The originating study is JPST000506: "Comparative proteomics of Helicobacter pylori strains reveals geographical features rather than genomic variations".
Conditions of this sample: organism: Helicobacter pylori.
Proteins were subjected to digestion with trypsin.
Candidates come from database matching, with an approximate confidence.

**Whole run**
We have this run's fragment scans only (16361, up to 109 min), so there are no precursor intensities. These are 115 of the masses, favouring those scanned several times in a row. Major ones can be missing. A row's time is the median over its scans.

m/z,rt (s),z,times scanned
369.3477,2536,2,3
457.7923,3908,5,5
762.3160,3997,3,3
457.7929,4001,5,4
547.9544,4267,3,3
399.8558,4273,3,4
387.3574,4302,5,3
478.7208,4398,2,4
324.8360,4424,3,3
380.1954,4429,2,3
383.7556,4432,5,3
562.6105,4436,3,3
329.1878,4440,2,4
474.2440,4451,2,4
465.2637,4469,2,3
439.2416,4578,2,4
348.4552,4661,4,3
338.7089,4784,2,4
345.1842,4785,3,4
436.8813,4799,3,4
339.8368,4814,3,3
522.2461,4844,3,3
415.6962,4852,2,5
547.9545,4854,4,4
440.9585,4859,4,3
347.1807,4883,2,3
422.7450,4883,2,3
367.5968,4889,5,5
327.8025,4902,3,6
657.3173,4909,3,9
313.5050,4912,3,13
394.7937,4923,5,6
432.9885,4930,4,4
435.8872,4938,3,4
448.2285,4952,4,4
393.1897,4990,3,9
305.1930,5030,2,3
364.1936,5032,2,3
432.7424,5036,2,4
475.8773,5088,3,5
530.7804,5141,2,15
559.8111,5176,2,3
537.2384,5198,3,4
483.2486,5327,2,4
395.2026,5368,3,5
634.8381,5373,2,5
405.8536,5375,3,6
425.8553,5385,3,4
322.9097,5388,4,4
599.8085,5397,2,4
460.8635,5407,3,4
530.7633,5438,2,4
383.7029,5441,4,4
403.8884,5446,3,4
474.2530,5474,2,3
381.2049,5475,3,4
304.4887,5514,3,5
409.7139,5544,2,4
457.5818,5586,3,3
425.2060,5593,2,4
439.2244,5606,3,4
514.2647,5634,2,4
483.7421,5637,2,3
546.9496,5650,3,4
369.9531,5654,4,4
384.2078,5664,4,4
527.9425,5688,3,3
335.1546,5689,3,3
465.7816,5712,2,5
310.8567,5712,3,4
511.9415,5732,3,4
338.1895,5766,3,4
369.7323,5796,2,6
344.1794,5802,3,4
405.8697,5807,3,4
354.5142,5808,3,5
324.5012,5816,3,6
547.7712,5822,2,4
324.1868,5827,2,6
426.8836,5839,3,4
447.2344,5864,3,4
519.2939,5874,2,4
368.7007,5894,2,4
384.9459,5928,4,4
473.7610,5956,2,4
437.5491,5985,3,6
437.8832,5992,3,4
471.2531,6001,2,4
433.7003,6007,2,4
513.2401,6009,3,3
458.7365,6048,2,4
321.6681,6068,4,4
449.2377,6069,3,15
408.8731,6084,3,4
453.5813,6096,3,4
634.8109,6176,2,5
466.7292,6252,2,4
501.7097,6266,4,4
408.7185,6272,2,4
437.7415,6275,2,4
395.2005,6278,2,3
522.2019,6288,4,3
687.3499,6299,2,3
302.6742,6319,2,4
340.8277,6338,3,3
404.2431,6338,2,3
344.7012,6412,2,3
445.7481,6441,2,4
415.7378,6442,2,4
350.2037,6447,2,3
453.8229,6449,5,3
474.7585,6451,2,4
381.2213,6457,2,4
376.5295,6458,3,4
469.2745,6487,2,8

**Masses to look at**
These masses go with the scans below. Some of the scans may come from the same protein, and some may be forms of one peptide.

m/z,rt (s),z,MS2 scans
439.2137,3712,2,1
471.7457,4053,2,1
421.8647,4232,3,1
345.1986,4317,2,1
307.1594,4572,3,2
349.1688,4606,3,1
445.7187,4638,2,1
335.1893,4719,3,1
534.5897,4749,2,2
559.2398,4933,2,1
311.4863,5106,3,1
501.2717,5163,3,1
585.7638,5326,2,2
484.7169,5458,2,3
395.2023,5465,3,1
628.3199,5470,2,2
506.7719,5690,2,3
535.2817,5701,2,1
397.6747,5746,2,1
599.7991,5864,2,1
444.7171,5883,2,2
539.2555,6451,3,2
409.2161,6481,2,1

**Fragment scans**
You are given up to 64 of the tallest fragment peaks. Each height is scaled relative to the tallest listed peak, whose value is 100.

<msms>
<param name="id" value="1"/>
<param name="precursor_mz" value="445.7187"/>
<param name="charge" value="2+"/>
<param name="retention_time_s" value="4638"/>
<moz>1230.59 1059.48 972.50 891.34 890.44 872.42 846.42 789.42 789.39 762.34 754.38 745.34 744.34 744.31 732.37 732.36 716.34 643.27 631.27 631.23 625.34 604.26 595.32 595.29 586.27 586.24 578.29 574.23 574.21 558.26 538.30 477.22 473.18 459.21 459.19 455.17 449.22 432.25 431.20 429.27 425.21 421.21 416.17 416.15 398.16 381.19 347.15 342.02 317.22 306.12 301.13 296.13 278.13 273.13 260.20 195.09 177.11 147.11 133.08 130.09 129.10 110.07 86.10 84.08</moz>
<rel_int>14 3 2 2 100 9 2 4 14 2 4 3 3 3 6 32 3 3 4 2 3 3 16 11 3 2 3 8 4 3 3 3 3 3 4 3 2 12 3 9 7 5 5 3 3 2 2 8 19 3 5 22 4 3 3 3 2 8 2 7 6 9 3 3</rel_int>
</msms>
Call: TGHYN(deam)GLK (prob. 0.99)
Matched peaks:
mz,ion
86.10,L/I immonium
110.07,H immonium
129.10,y1-H2O+
130.09,y1-NH3+
147.11,y1+
260.20,y2+
278.13,b3-H2O+
296.13,b3+
317.22,y3+
431.20,a4+
432.25,y4+
459.19,b4+
473.18,internal GHYN(deam)
574.23,b5+
578.29,y5-NH3+
595.32,y5+
732.37,y6+
744.34,b7+
789.39,y7+
890.44,p+

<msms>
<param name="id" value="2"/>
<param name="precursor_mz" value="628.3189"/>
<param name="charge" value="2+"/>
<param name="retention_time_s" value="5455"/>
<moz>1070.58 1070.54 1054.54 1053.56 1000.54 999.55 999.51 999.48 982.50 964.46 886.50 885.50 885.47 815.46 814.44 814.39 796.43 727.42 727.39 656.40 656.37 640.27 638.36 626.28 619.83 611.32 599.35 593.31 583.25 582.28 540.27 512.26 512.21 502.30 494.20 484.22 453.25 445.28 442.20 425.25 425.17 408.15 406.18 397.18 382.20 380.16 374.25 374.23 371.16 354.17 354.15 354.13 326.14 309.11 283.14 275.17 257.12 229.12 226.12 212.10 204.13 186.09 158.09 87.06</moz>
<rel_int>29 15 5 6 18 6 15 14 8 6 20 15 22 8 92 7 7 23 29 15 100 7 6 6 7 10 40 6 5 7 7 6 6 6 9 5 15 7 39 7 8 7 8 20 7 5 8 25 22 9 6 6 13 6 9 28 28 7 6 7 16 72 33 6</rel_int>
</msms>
Call: (cam)-GAANASAGPGAVAGK (prob. 0.70)
Matched peaks:
mz,ion
158.09,a2+
186.09,b2+
204.13,y2+
212.10,internal GPG
229.12,a3+
257.12,b3+
275.17,y3+
283.14,internal AGPG
354.15,b4-NH3+
371.16,b4+
374.23,y4+
425.17,b5-NH3+
442.20,b5+
445.28,y5+
502.30,y6+
512.21,b6-NH3+
583.25,b7-NH3+
599.35,y7+
640.27,b8-NH3+
656.37,y8+
727.42,y9+
796.43,y10-H2O+
814.44,y10+
885.47,y11+
964.46,b12-NH3+
982.50,y12-NH3+
999.51,y12+
1070.54,y13+

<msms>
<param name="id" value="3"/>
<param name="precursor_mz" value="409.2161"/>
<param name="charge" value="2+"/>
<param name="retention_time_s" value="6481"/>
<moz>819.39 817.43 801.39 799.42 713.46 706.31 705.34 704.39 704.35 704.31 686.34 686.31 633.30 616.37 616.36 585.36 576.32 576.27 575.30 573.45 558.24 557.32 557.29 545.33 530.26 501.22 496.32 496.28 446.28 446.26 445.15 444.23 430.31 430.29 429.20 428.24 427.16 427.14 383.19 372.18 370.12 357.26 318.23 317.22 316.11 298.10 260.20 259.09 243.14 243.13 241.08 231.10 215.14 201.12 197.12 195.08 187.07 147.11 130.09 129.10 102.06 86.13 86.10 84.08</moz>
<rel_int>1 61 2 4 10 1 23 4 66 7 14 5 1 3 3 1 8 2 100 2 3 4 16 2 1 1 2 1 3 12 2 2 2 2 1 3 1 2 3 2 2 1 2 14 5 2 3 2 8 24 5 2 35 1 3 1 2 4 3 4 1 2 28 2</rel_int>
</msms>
Call: LEEEGLK (prob. 0.99)
Matched peaks:
mz,ion
84.08,K-NH3 immonium
86.10,L/I immonium
129.10,y1-H2O+
147.11,y1+
187.07,internal EG
215.14,a2+
243.13,b2+
260.20,y2+
298.10,internal EEG-H2O
316.11,internal EEG
317.22,y3+
372.18,b3+
428.24,y4-H2O+
429.20,internal EEGL
445.15,internal EEEG
446.26,y4+
501.22,b4+
557.29,y5-H2O+
558.24,b5+
575.30,y5+
686.34,y6-H2O+
704.35,y6+
817.43,p+

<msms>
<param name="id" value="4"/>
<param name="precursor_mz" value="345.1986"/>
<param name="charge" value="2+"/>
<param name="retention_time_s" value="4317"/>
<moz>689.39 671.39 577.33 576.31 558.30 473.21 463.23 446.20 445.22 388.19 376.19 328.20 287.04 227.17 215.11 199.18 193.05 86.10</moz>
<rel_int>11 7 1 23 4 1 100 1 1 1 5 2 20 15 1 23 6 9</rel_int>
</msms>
Call: ILSGSRG (prob. 0.98)
Matched peaks:
mz,ion
86.10,L/I immonium
199.18,a2+
215.11,y2-NH3+
227.17,b2+
376.19,y4+
388.19,internal SGSR
445.22,y5-H2O+
446.20,y5-NH3+
463.23,y5+
558.30,y6-H2O+
576.31,y6+
689.39,p+

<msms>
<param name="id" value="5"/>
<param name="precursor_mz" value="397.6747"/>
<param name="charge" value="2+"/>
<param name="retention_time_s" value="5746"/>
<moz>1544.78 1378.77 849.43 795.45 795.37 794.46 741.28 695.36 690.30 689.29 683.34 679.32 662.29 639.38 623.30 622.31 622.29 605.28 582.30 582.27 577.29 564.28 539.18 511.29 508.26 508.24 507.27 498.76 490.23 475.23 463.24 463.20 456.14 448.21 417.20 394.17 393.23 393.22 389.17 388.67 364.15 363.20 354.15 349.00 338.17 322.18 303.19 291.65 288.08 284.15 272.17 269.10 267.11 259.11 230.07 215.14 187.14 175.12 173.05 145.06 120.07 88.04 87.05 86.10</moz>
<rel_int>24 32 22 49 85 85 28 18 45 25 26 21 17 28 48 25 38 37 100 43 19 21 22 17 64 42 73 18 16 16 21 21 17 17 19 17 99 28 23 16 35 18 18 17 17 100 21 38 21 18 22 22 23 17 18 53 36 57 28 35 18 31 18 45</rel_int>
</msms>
Call: DGN(deam)NAFR (prob. 0.85)
Matched peaks:
mz,ion
87.05,N immonium
145.06,a2+
175.12,y1+
288.08,b3+
322.18,y2+
388.67,p-H2O++
389.17,p-NH3++
393.23,y3+
456.14,b5-NH3+
490.23,y4-NH3+
507.27,y4+
605.28,y5-NH3+
622.29,y5+
662.29,y6-NH3+
679.32,y6+

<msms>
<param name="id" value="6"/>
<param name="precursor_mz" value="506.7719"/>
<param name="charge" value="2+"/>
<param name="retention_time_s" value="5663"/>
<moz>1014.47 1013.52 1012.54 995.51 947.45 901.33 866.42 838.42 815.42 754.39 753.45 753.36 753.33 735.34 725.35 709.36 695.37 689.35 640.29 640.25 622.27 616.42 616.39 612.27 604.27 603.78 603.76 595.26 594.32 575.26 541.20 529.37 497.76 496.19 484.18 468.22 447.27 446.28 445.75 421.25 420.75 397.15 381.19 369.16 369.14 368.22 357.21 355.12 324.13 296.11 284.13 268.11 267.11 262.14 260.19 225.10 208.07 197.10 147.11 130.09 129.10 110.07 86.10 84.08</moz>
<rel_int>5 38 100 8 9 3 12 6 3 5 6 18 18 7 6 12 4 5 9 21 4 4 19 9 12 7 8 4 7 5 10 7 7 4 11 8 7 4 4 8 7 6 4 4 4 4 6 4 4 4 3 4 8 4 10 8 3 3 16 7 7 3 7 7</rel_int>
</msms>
Call: GDSHSGVIIK (prob. 0.99)
Matched peaks:
mz,ion
86.10,L/I immonium
110.07,H immonium
129.10,y1-H2O+
130.09,y1-NH3+
147.11,y1+
260.19,y2+
357.21,internal SGVI
368.22,y7-H2O++
381.19,internal HSGV
397.15,b4+
420.75,y8++
484.18,b5+
497.76,p-H2O++
529.37,y5+
541.20,b6+
622.27,b7-H2O+
725.35,a8+
735.34,b8-H2O+
753.36,b8+
753.45,y7+
866.42,b9+
1012.54,p+

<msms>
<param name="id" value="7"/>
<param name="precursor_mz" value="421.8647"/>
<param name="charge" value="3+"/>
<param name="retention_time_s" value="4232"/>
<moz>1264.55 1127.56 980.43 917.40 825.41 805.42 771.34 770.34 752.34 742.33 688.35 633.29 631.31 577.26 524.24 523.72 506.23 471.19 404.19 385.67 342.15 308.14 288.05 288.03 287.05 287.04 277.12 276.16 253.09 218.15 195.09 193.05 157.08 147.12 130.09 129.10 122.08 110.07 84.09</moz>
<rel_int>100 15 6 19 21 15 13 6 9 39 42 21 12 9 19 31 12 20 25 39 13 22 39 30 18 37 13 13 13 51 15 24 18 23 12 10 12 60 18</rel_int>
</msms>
Call: HDSVHGHFEAK (prob. 0.99)
Matched peaks:
mz,ion
110.07,H immonium
218.15,y2+
253.09,b2+
308.14,b6-H2O++
385.67,b7++
523.72,b9++
631.31,y5+
688.35,y6+
742.33,a7+
752.34,b7-H2O+
770.34,b7+
825.41,y7+
917.40,b8+

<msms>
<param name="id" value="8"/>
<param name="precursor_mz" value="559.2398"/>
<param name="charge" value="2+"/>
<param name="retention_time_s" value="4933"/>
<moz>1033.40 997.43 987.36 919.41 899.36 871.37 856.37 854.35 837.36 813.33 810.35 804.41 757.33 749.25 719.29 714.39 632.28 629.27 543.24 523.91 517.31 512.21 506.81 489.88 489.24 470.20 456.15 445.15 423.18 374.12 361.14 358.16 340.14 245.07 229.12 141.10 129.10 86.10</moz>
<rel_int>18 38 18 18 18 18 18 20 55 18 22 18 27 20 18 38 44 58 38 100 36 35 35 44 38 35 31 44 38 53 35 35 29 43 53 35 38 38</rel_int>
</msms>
Call: LDEEAAQNNN (prob. 0.98)
Matched peaks:
mz,ion
86.10,L/I immonium
229.12,b2+
358.16,b3+
361.14,y3+
374.12,internal DEE
629.27,b6+
757.33,b7+
854.35,b8-NH3+
871.37,b8+
987.36,y9-NH3+

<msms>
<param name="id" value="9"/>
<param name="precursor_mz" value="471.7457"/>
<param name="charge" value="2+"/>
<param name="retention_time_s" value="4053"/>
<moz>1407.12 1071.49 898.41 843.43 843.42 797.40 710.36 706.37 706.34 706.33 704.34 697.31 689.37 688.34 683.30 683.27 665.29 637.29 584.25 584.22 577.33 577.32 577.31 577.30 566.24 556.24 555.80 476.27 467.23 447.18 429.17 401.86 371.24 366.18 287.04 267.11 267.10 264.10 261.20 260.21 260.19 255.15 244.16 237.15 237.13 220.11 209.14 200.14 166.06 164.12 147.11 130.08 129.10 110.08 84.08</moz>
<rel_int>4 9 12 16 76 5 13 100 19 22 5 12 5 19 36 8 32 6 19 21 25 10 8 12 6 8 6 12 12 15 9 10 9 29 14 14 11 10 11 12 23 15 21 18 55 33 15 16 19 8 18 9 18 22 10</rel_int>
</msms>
Call: VHETSEIK (prob. 0.99)
Matched peaks:
mz,ion
84.08,K-NH3 immonium
129.10,y1-H2O+
130.08,y1-NH3+
147.11,y1+
209.14,a2+
237.13,b2+
260.19,y2+
366.18,b3+
371.24,y3-H2O+
476.27,y4+
577.32,y5+
665.29,b6-H2O+
683.30,b6+
688.34,y6-H2O+
706.37,y6+
843.42,y7+

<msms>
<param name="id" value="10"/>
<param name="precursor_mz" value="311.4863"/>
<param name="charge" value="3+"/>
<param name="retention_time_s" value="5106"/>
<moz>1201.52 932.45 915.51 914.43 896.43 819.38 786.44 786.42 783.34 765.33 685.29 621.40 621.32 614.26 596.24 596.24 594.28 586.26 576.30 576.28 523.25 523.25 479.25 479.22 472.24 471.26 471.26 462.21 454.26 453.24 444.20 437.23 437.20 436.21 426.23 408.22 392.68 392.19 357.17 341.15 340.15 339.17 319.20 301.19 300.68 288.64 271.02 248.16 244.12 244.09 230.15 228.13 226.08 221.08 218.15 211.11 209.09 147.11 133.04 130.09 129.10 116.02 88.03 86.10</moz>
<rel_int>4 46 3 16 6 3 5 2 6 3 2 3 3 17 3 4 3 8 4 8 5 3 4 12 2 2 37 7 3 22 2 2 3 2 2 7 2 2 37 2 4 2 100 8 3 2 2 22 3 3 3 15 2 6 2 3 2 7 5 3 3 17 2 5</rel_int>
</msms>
Call: LNEPC(cam)ATK (prob. 0.99)
Matched peaks:
mz,ion
129.10,y1-H2O+
130.09,y1-NH3+
133.04,C(cam) immonium
147.11,y1+
211.11,b2-NH3+
228.13,b2+
230.15,y2-H2O+
248.16,y2+
301.19,y3-H2O+
319.20,y3+
339.17,b3-H2O+
340.15,b3-NH3+
357.17,b3+
436.21,b4-H2O+
437.20,b4-NH3+
462.21,y4-NH3+
479.22,y4+
576.28,y5+
586.26,a5+
596.24,b5-H2O+
614.26,b5+
685.29,b6+
819.38,y7+
932.45,p+

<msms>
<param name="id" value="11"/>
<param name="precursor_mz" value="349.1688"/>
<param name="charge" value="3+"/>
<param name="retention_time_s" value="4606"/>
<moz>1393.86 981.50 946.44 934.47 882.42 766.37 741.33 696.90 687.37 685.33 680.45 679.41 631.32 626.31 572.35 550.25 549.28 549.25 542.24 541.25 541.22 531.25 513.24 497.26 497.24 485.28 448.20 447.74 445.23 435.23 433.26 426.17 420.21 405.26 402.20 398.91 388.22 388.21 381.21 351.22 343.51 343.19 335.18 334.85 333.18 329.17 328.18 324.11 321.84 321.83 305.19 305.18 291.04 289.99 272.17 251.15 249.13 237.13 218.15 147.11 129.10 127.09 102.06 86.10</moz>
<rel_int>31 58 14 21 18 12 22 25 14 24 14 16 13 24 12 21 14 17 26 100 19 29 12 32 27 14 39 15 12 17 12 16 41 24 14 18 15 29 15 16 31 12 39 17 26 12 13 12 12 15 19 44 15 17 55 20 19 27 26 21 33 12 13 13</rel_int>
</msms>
Call: VHLM(ox)EDSAK (prob. 0.99)
Matched peaks:
mz,ion
86.10,L/I immonium
129.10,y1-H2O+
147.11,y1+
218.15,y2+
237.13,b2+
249.13,b4++
305.18,y3+
402.20,y4-H2O+
420.21,y4+
497.26,b4+
531.25,y5-H2O+
549.25,y5+
626.31,b5+
741.33,b6+
946.44,y8+

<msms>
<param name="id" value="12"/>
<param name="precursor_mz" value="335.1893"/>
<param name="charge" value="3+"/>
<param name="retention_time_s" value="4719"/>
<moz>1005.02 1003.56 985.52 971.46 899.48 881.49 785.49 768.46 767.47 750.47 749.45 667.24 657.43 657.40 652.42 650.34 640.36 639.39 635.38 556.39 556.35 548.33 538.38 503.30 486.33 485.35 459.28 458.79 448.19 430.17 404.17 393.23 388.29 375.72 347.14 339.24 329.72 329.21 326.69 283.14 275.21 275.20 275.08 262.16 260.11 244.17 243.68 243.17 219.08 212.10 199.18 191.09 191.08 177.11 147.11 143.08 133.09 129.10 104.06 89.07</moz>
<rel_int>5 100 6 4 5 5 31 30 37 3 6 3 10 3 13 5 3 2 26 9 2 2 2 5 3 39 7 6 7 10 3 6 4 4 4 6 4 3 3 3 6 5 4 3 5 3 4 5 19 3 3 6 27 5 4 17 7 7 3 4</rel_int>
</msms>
Call: SMQTAPIKK (prob. 0.99)
Matched peaks:
mz,ion
147.11,y1+
219.08,b2+
243.17,y4++
275.21,y2+
347.14,b3+
388.29,y3+
430.17,b4-H2O+
448.19,b4+
485.35,y4+
556.39,y5+
657.43,y6+
767.47,y7-H2O+
768.46,y7-NH3+
785.49,y7+

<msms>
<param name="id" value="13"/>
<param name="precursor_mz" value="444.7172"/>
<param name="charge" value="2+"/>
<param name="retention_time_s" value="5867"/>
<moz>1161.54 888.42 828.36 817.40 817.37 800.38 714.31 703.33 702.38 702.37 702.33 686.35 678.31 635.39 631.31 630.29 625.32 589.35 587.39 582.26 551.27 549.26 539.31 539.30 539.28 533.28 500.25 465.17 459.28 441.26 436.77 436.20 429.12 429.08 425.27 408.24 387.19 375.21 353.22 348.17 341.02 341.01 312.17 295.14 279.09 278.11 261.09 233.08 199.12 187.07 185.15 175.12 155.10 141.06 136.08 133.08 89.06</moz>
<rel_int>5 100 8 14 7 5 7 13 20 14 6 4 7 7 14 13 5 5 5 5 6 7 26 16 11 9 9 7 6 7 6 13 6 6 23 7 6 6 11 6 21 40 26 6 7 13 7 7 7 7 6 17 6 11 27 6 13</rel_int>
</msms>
Call: ADYNIHR (prob. 0.99)
Matched peaks:
mz,ion
136.08,Y immonium
175.12,y1+
187.07,b2+
295.14,y2-NH3+
312.17,y2+
408.24,y3-NH3+
425.27,y3+
436.20,p-NH3++
539.30,y4+
702.37,y5+
714.31,b6+
800.38,y6-NH3+
817.40,y6+
888.42,p+

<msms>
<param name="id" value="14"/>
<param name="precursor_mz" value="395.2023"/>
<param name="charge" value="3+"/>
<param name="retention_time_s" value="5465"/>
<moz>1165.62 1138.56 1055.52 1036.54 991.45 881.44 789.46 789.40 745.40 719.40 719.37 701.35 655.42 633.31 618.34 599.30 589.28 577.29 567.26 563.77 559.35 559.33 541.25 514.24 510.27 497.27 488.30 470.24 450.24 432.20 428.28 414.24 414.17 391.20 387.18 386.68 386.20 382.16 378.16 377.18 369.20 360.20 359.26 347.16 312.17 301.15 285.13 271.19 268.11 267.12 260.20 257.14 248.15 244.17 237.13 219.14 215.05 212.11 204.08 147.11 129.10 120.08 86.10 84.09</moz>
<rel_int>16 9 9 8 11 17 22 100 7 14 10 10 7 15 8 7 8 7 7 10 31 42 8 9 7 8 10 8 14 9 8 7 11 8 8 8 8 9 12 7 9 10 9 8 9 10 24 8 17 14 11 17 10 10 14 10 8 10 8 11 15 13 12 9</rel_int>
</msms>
Call: unknown

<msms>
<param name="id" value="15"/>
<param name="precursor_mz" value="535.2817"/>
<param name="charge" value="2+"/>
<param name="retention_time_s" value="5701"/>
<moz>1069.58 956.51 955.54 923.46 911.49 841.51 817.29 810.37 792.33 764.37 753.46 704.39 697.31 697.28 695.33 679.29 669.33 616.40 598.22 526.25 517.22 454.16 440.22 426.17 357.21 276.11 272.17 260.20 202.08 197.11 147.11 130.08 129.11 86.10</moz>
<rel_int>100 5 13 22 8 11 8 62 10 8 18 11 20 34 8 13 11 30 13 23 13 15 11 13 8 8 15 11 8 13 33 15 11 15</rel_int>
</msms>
Relative to scan 6, this peptide measures about 57.02 Da heavier. The peaks in common include that scan's y1+, y2+ and y7+. Moved by the same mass: scan 6's b4+ to 454.16, b6+ to 598.22, b8+ to 810.37, b9+ to 923.46.
Call: (cam)-GDSHSGVIIK (prob. 0.65); GD(cam)SHSGVIIK (prob. 0.15); GDSH(cam)SGVIIK (prob. 0.05)
Same sequence; the site is what is uncertain.
Matched peaks under the best match:
mz,ion
86.10,L/I immonium
130.08,y1-NH3+
147.11,y1+
202.08,a2+
260.20,y2+
454.16,b4+
598.22,b6+
616.40,y6+
679.29,b7-H2O+
697.28,b7+
753.46,y7+
810.37,b8+
923.46,b9+
955.54,y9+

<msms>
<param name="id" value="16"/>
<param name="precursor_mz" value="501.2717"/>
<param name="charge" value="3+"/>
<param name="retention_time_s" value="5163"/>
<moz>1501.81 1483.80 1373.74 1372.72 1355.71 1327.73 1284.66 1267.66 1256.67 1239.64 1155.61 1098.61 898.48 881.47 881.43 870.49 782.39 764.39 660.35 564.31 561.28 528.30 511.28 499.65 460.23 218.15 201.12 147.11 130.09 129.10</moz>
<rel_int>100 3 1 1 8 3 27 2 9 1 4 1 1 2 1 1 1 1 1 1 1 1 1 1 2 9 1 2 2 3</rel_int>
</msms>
Call: RTNRPSSVISGEAK (prob. 0.90)
Matched peaks:
mz,ion
129.10,y1-H2O+
130.09,y1-NH3+
147.11,y1+
201.12,y2-NH3+
218.15,y2+
511.28,b4-NH3+
528.30,b4+
782.39,b7-NH3+
870.49,a8+
881.47,b8-NH3+
898.48,b8+
1098.61,b10+
1155.61,b11+
1256.67,a12+
1267.66,b12-NH3+
1284.66,b12+
1355.71,b13+
1501.81,p+

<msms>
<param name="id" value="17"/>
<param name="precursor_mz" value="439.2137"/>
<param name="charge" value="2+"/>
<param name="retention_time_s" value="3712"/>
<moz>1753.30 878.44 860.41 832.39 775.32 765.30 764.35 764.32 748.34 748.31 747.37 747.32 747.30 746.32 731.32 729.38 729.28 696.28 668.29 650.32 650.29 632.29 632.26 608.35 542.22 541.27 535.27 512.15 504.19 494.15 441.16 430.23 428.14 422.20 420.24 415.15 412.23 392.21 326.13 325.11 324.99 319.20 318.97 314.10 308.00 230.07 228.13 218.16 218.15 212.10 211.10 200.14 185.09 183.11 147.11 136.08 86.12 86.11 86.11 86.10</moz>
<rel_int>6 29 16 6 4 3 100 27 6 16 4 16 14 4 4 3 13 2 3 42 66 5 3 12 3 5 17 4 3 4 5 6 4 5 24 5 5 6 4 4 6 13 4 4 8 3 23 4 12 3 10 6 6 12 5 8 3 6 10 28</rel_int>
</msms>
Call: LNDDTTAK (prob. 0.99)
Matched peaks:
mz,ion
86.10,L/I immonium
147.11,y1+
200.14,a2+
211.10,b2-NH3+
218.15,y2+
228.13,b2+
319.20,y3+
326.13,b3-NH3+
420.24,y4+
441.16,b4-NH3+
535.27,y5+
542.22,b5-NH3+
632.29,y6-H2O+
650.29,y6+
731.32,b7+
746.32,y7-H2O+
747.32,y7-NH3+
764.35,y7+

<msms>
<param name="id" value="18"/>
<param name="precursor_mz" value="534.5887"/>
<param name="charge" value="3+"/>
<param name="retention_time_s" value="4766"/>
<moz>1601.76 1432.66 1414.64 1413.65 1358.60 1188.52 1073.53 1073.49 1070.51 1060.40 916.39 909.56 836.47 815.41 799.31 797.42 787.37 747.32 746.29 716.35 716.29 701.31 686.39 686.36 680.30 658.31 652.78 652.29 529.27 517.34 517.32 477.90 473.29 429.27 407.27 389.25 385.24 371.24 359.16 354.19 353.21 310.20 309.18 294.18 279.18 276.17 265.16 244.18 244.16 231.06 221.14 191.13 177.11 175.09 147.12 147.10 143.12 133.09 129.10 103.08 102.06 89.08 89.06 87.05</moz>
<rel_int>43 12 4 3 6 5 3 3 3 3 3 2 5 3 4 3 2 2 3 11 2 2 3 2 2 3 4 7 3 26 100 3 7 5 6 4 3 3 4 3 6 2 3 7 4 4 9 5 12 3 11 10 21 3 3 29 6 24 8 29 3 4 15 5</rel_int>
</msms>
Call: AVKDDEEEAKNEPK (prob. 0.90)
Matched peaks:
mz,ion
244.16,y2+
477.90,y12+++
529.27,b5+
652.29,y11++
658.31,b6+
686.39,y6+
716.35,y12++
797.42,y7-H2O+
815.41,y7+
916.39,b8+
1188.52,y10+
1358.60,b12+
1413.65,y12-H2O+
1414.64,y12-NH3+

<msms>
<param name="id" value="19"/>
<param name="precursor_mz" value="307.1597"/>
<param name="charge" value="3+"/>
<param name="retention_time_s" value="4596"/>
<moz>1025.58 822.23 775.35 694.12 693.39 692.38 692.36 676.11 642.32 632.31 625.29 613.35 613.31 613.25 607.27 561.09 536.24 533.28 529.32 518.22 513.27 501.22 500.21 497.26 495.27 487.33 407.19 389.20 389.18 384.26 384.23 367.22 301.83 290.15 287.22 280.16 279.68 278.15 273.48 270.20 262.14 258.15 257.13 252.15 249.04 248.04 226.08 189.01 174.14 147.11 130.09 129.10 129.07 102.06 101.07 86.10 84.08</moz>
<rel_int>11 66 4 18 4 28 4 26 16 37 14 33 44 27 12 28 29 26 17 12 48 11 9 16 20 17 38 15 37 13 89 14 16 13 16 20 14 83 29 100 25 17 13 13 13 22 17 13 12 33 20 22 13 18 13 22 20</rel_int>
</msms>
Call: RLNEEMK (prob. 0.98)
Matched peaks:
mz,ion
102.06,E immonium
147.11,y1+
278.15,y2+
384.23,b3+
389.18,y3-H2O+
407.19,y3+
513.27,b4+
536.24,y4+
625.29,b5-NH3+
642.32,b5+

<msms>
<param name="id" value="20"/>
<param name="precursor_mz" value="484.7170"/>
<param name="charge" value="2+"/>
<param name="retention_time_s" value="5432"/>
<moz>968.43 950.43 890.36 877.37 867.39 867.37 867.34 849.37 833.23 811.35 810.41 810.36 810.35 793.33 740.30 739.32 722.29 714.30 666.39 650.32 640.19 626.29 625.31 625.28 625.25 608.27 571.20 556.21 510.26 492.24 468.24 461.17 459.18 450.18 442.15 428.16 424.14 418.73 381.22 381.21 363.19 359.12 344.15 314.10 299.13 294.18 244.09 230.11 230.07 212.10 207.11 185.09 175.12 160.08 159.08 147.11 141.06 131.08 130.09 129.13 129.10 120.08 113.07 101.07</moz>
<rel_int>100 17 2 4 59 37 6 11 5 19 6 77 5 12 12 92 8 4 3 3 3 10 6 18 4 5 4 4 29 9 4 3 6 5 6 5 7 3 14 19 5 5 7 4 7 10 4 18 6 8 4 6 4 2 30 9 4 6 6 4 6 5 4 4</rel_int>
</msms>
Call: TGANDESFK (prob. 0.99)
Matched peaks:
mz,ion
131.08,a2+
147.11,y1+
159.08,b2+
212.10,b3-H2O+
230.07,internal ND
230.11,b3+
294.18,y2+
344.15,b4+
381.22,y3+
442.15,b5-NH3+
459.18,b5+
492.24,y4-H2O+
510.26,y4+
571.20,b6-NH3+
625.28,y5+
722.29,y6-NH3+
739.32,y6+
793.33,y7-NH3+
810.36,y7+
849.37,y8-H2O+
867.39,y8+

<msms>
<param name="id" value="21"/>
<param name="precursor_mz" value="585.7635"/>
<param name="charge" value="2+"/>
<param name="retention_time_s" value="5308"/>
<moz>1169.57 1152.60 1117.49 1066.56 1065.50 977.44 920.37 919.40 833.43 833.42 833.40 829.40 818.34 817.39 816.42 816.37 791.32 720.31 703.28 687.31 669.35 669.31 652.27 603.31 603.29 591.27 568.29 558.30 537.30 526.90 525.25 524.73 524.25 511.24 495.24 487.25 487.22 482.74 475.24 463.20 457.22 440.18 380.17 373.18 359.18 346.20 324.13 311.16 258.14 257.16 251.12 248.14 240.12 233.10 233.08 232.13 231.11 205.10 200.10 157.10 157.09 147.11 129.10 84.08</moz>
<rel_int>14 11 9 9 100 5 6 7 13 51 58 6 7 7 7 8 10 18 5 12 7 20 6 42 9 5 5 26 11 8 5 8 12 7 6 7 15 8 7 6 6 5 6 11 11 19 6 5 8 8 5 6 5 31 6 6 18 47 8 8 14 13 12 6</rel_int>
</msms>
Call: TMFM(cam)QEAQK (prob. 0.35); (cam)-TMFMQEAQK (prob. 0.05)
Same sequence; the site is what is uncertain.
Matched peaks under the best match:
mz,ion
129.10,y1-H2O+
147.11,y1+
205.10,a2+
233.10,b2+
257.16,y2-H2O+
258.14,y2-NH3+
346.20,y3+
475.24,y4+
603.31,y5+

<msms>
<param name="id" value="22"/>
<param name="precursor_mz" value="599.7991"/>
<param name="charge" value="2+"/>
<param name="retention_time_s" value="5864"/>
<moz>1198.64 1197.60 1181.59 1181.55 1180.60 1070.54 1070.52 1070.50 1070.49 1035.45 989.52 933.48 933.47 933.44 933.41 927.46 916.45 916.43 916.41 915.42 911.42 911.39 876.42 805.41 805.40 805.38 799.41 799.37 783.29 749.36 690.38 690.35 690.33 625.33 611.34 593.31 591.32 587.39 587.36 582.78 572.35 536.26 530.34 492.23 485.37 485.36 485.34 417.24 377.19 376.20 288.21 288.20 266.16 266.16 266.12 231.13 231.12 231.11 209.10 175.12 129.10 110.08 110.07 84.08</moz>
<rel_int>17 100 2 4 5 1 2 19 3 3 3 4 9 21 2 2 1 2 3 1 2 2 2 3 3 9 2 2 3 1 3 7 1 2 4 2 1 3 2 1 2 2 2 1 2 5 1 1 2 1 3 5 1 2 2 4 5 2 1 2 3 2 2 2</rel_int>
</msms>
Call: KHQDC(cam)IELR (prob. 0.99)
Matched peaks:
mz,ion
110.07,H immonium
175.12,y1+
266.16,b2+
288.20,y2+
376.20,b3-H2O+
377.19,b3-NH3+
417.24,y3+
530.34,y4+
690.35,y5+
805.38,y6+
911.39,b7+
915.42,y7-H2O+
916.41,y7-NH3+
933.44,y7+
1070.50,y8+

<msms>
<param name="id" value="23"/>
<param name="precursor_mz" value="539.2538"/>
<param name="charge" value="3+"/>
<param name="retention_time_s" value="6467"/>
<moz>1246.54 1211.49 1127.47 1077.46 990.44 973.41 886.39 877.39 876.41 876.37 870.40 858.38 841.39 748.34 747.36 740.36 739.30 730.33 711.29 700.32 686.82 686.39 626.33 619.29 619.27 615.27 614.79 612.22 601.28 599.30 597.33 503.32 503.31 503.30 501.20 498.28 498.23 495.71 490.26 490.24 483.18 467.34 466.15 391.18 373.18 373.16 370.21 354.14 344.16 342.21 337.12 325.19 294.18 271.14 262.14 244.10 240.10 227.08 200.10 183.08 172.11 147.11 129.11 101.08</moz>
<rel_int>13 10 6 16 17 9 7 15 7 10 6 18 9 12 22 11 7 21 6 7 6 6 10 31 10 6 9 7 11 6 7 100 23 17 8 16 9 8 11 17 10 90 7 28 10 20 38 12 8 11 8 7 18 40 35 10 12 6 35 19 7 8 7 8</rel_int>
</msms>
Call: AQAVQQNEQEVEDK (prob. 0.99)
Matched peaks:
mz,ion
172.11,a2+
183.08,b2-NH3+
200.10,b2+
262.14,y2+
271.14,b3+
342.21,a4+
370.21,b4+
373.18,y3-H2O+
391.18,y3+
490.24,y4+
495.71,y8++
601.28,y5-H2O+
614.79,y10-H2O++
615.27,y10-NH3++
619.29,y5+
626.33,b6+
700.32,y12-NH3++
730.33,y6-NH3+
740.36,b7+
747.36,y6+
858.38,y7-H2O+
876.37,y7+
973.41,y8-NH3+
990.44,y8+
1246.54,y10+

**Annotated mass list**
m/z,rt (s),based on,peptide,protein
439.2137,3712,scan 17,LNDDTTAK,yajC
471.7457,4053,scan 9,VHETSEIK,a variant or close relative of tatA
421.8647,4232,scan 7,HDSVHGHFEAK,gap
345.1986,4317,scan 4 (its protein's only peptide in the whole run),ILSGSRG,a variant or close relative of Lipoprotein (A0A2A6Z654) (rests on one peptide)
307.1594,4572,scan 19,RLNEEMK,Flagellar protein FlaG (A0A1A9HE81)
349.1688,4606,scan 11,VHLM(ox)EDSAK,Hemolysin (A0A1Q2RUL0)
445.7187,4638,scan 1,TGHYN(deam)GLK,Acetone carboxylase subunit alpha (A0A0B2EK84)
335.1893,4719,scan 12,SMQTAPIKK,panB
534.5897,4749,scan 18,AVKDDEEEAKNEPK,tatA
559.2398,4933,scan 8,LDEEAAQNNN,yajC
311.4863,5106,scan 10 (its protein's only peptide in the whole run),LNEPC(cam)ATK,Outer membrane protein (A0ABD4B4A8) (rests on one peptide)
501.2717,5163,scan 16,RTNRPSSVISGEAK,accD
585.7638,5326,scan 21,TMFM(cam)QEAQK (only a guess),"Uncharacterized protein (A0A1A9HA58), if the peptide is right"
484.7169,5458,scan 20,TGANDESFK,Acetone carboxylase subunit alpha (A0A0B2EK84)
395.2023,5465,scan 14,no label,-
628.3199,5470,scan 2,(cam)-GAANASAGPGAVAGK (uncertain),"Heme transporter BhuA (A0AAD1DAA1), if the peptide is right"
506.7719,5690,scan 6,GDSHSGVIIK,Uncharacterized protein (A0A1A9HA58)
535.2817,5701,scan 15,(cam)-GDSHSGVIIK (site uncertain),Uncharacterized protein (A0A1A9HA58)
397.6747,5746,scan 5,DGN(deam)NAFR,Heme transporter BhuA (A0AAD1DAA1)
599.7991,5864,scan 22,KHQDC(cam)IELR,hom
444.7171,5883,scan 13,ADYNIHR,a variant or close relative of Heme transporter BhuA (A0AAD1DAA1)
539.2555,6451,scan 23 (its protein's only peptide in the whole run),AQAVQQNEQEVEDK,DUF3972 domain-containing protein (A0AB74KKQ4) (rests on one peptide)
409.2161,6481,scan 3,LEEEGLK,lysA

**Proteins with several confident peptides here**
- Scans 1 and 20: 2 peptides of Acetone carboxylase subunit alpha (B0X69_01210, A0A0B2EK84). These scans cover residues 25-32 and 193-201 of its 765 residues.
- Scans 5 and 13: 2 peptides of Heme transporter BhuA (bhuA_1, A0AAD1DAA1) or of its close relatives. Scan 2 may belong here too.
- Scans 8 and 17: 2 peptides of Sec translocon accessory complex subunit YajC (yajC, A0A7K1NZJ0). These scans cover residues 71-78 and 88-97 of its 97 residues.
- Scans 9 and 18: 2 peptides of Sec-independent protein translocase protein TatA (tatA, O25088) or of its close relatives.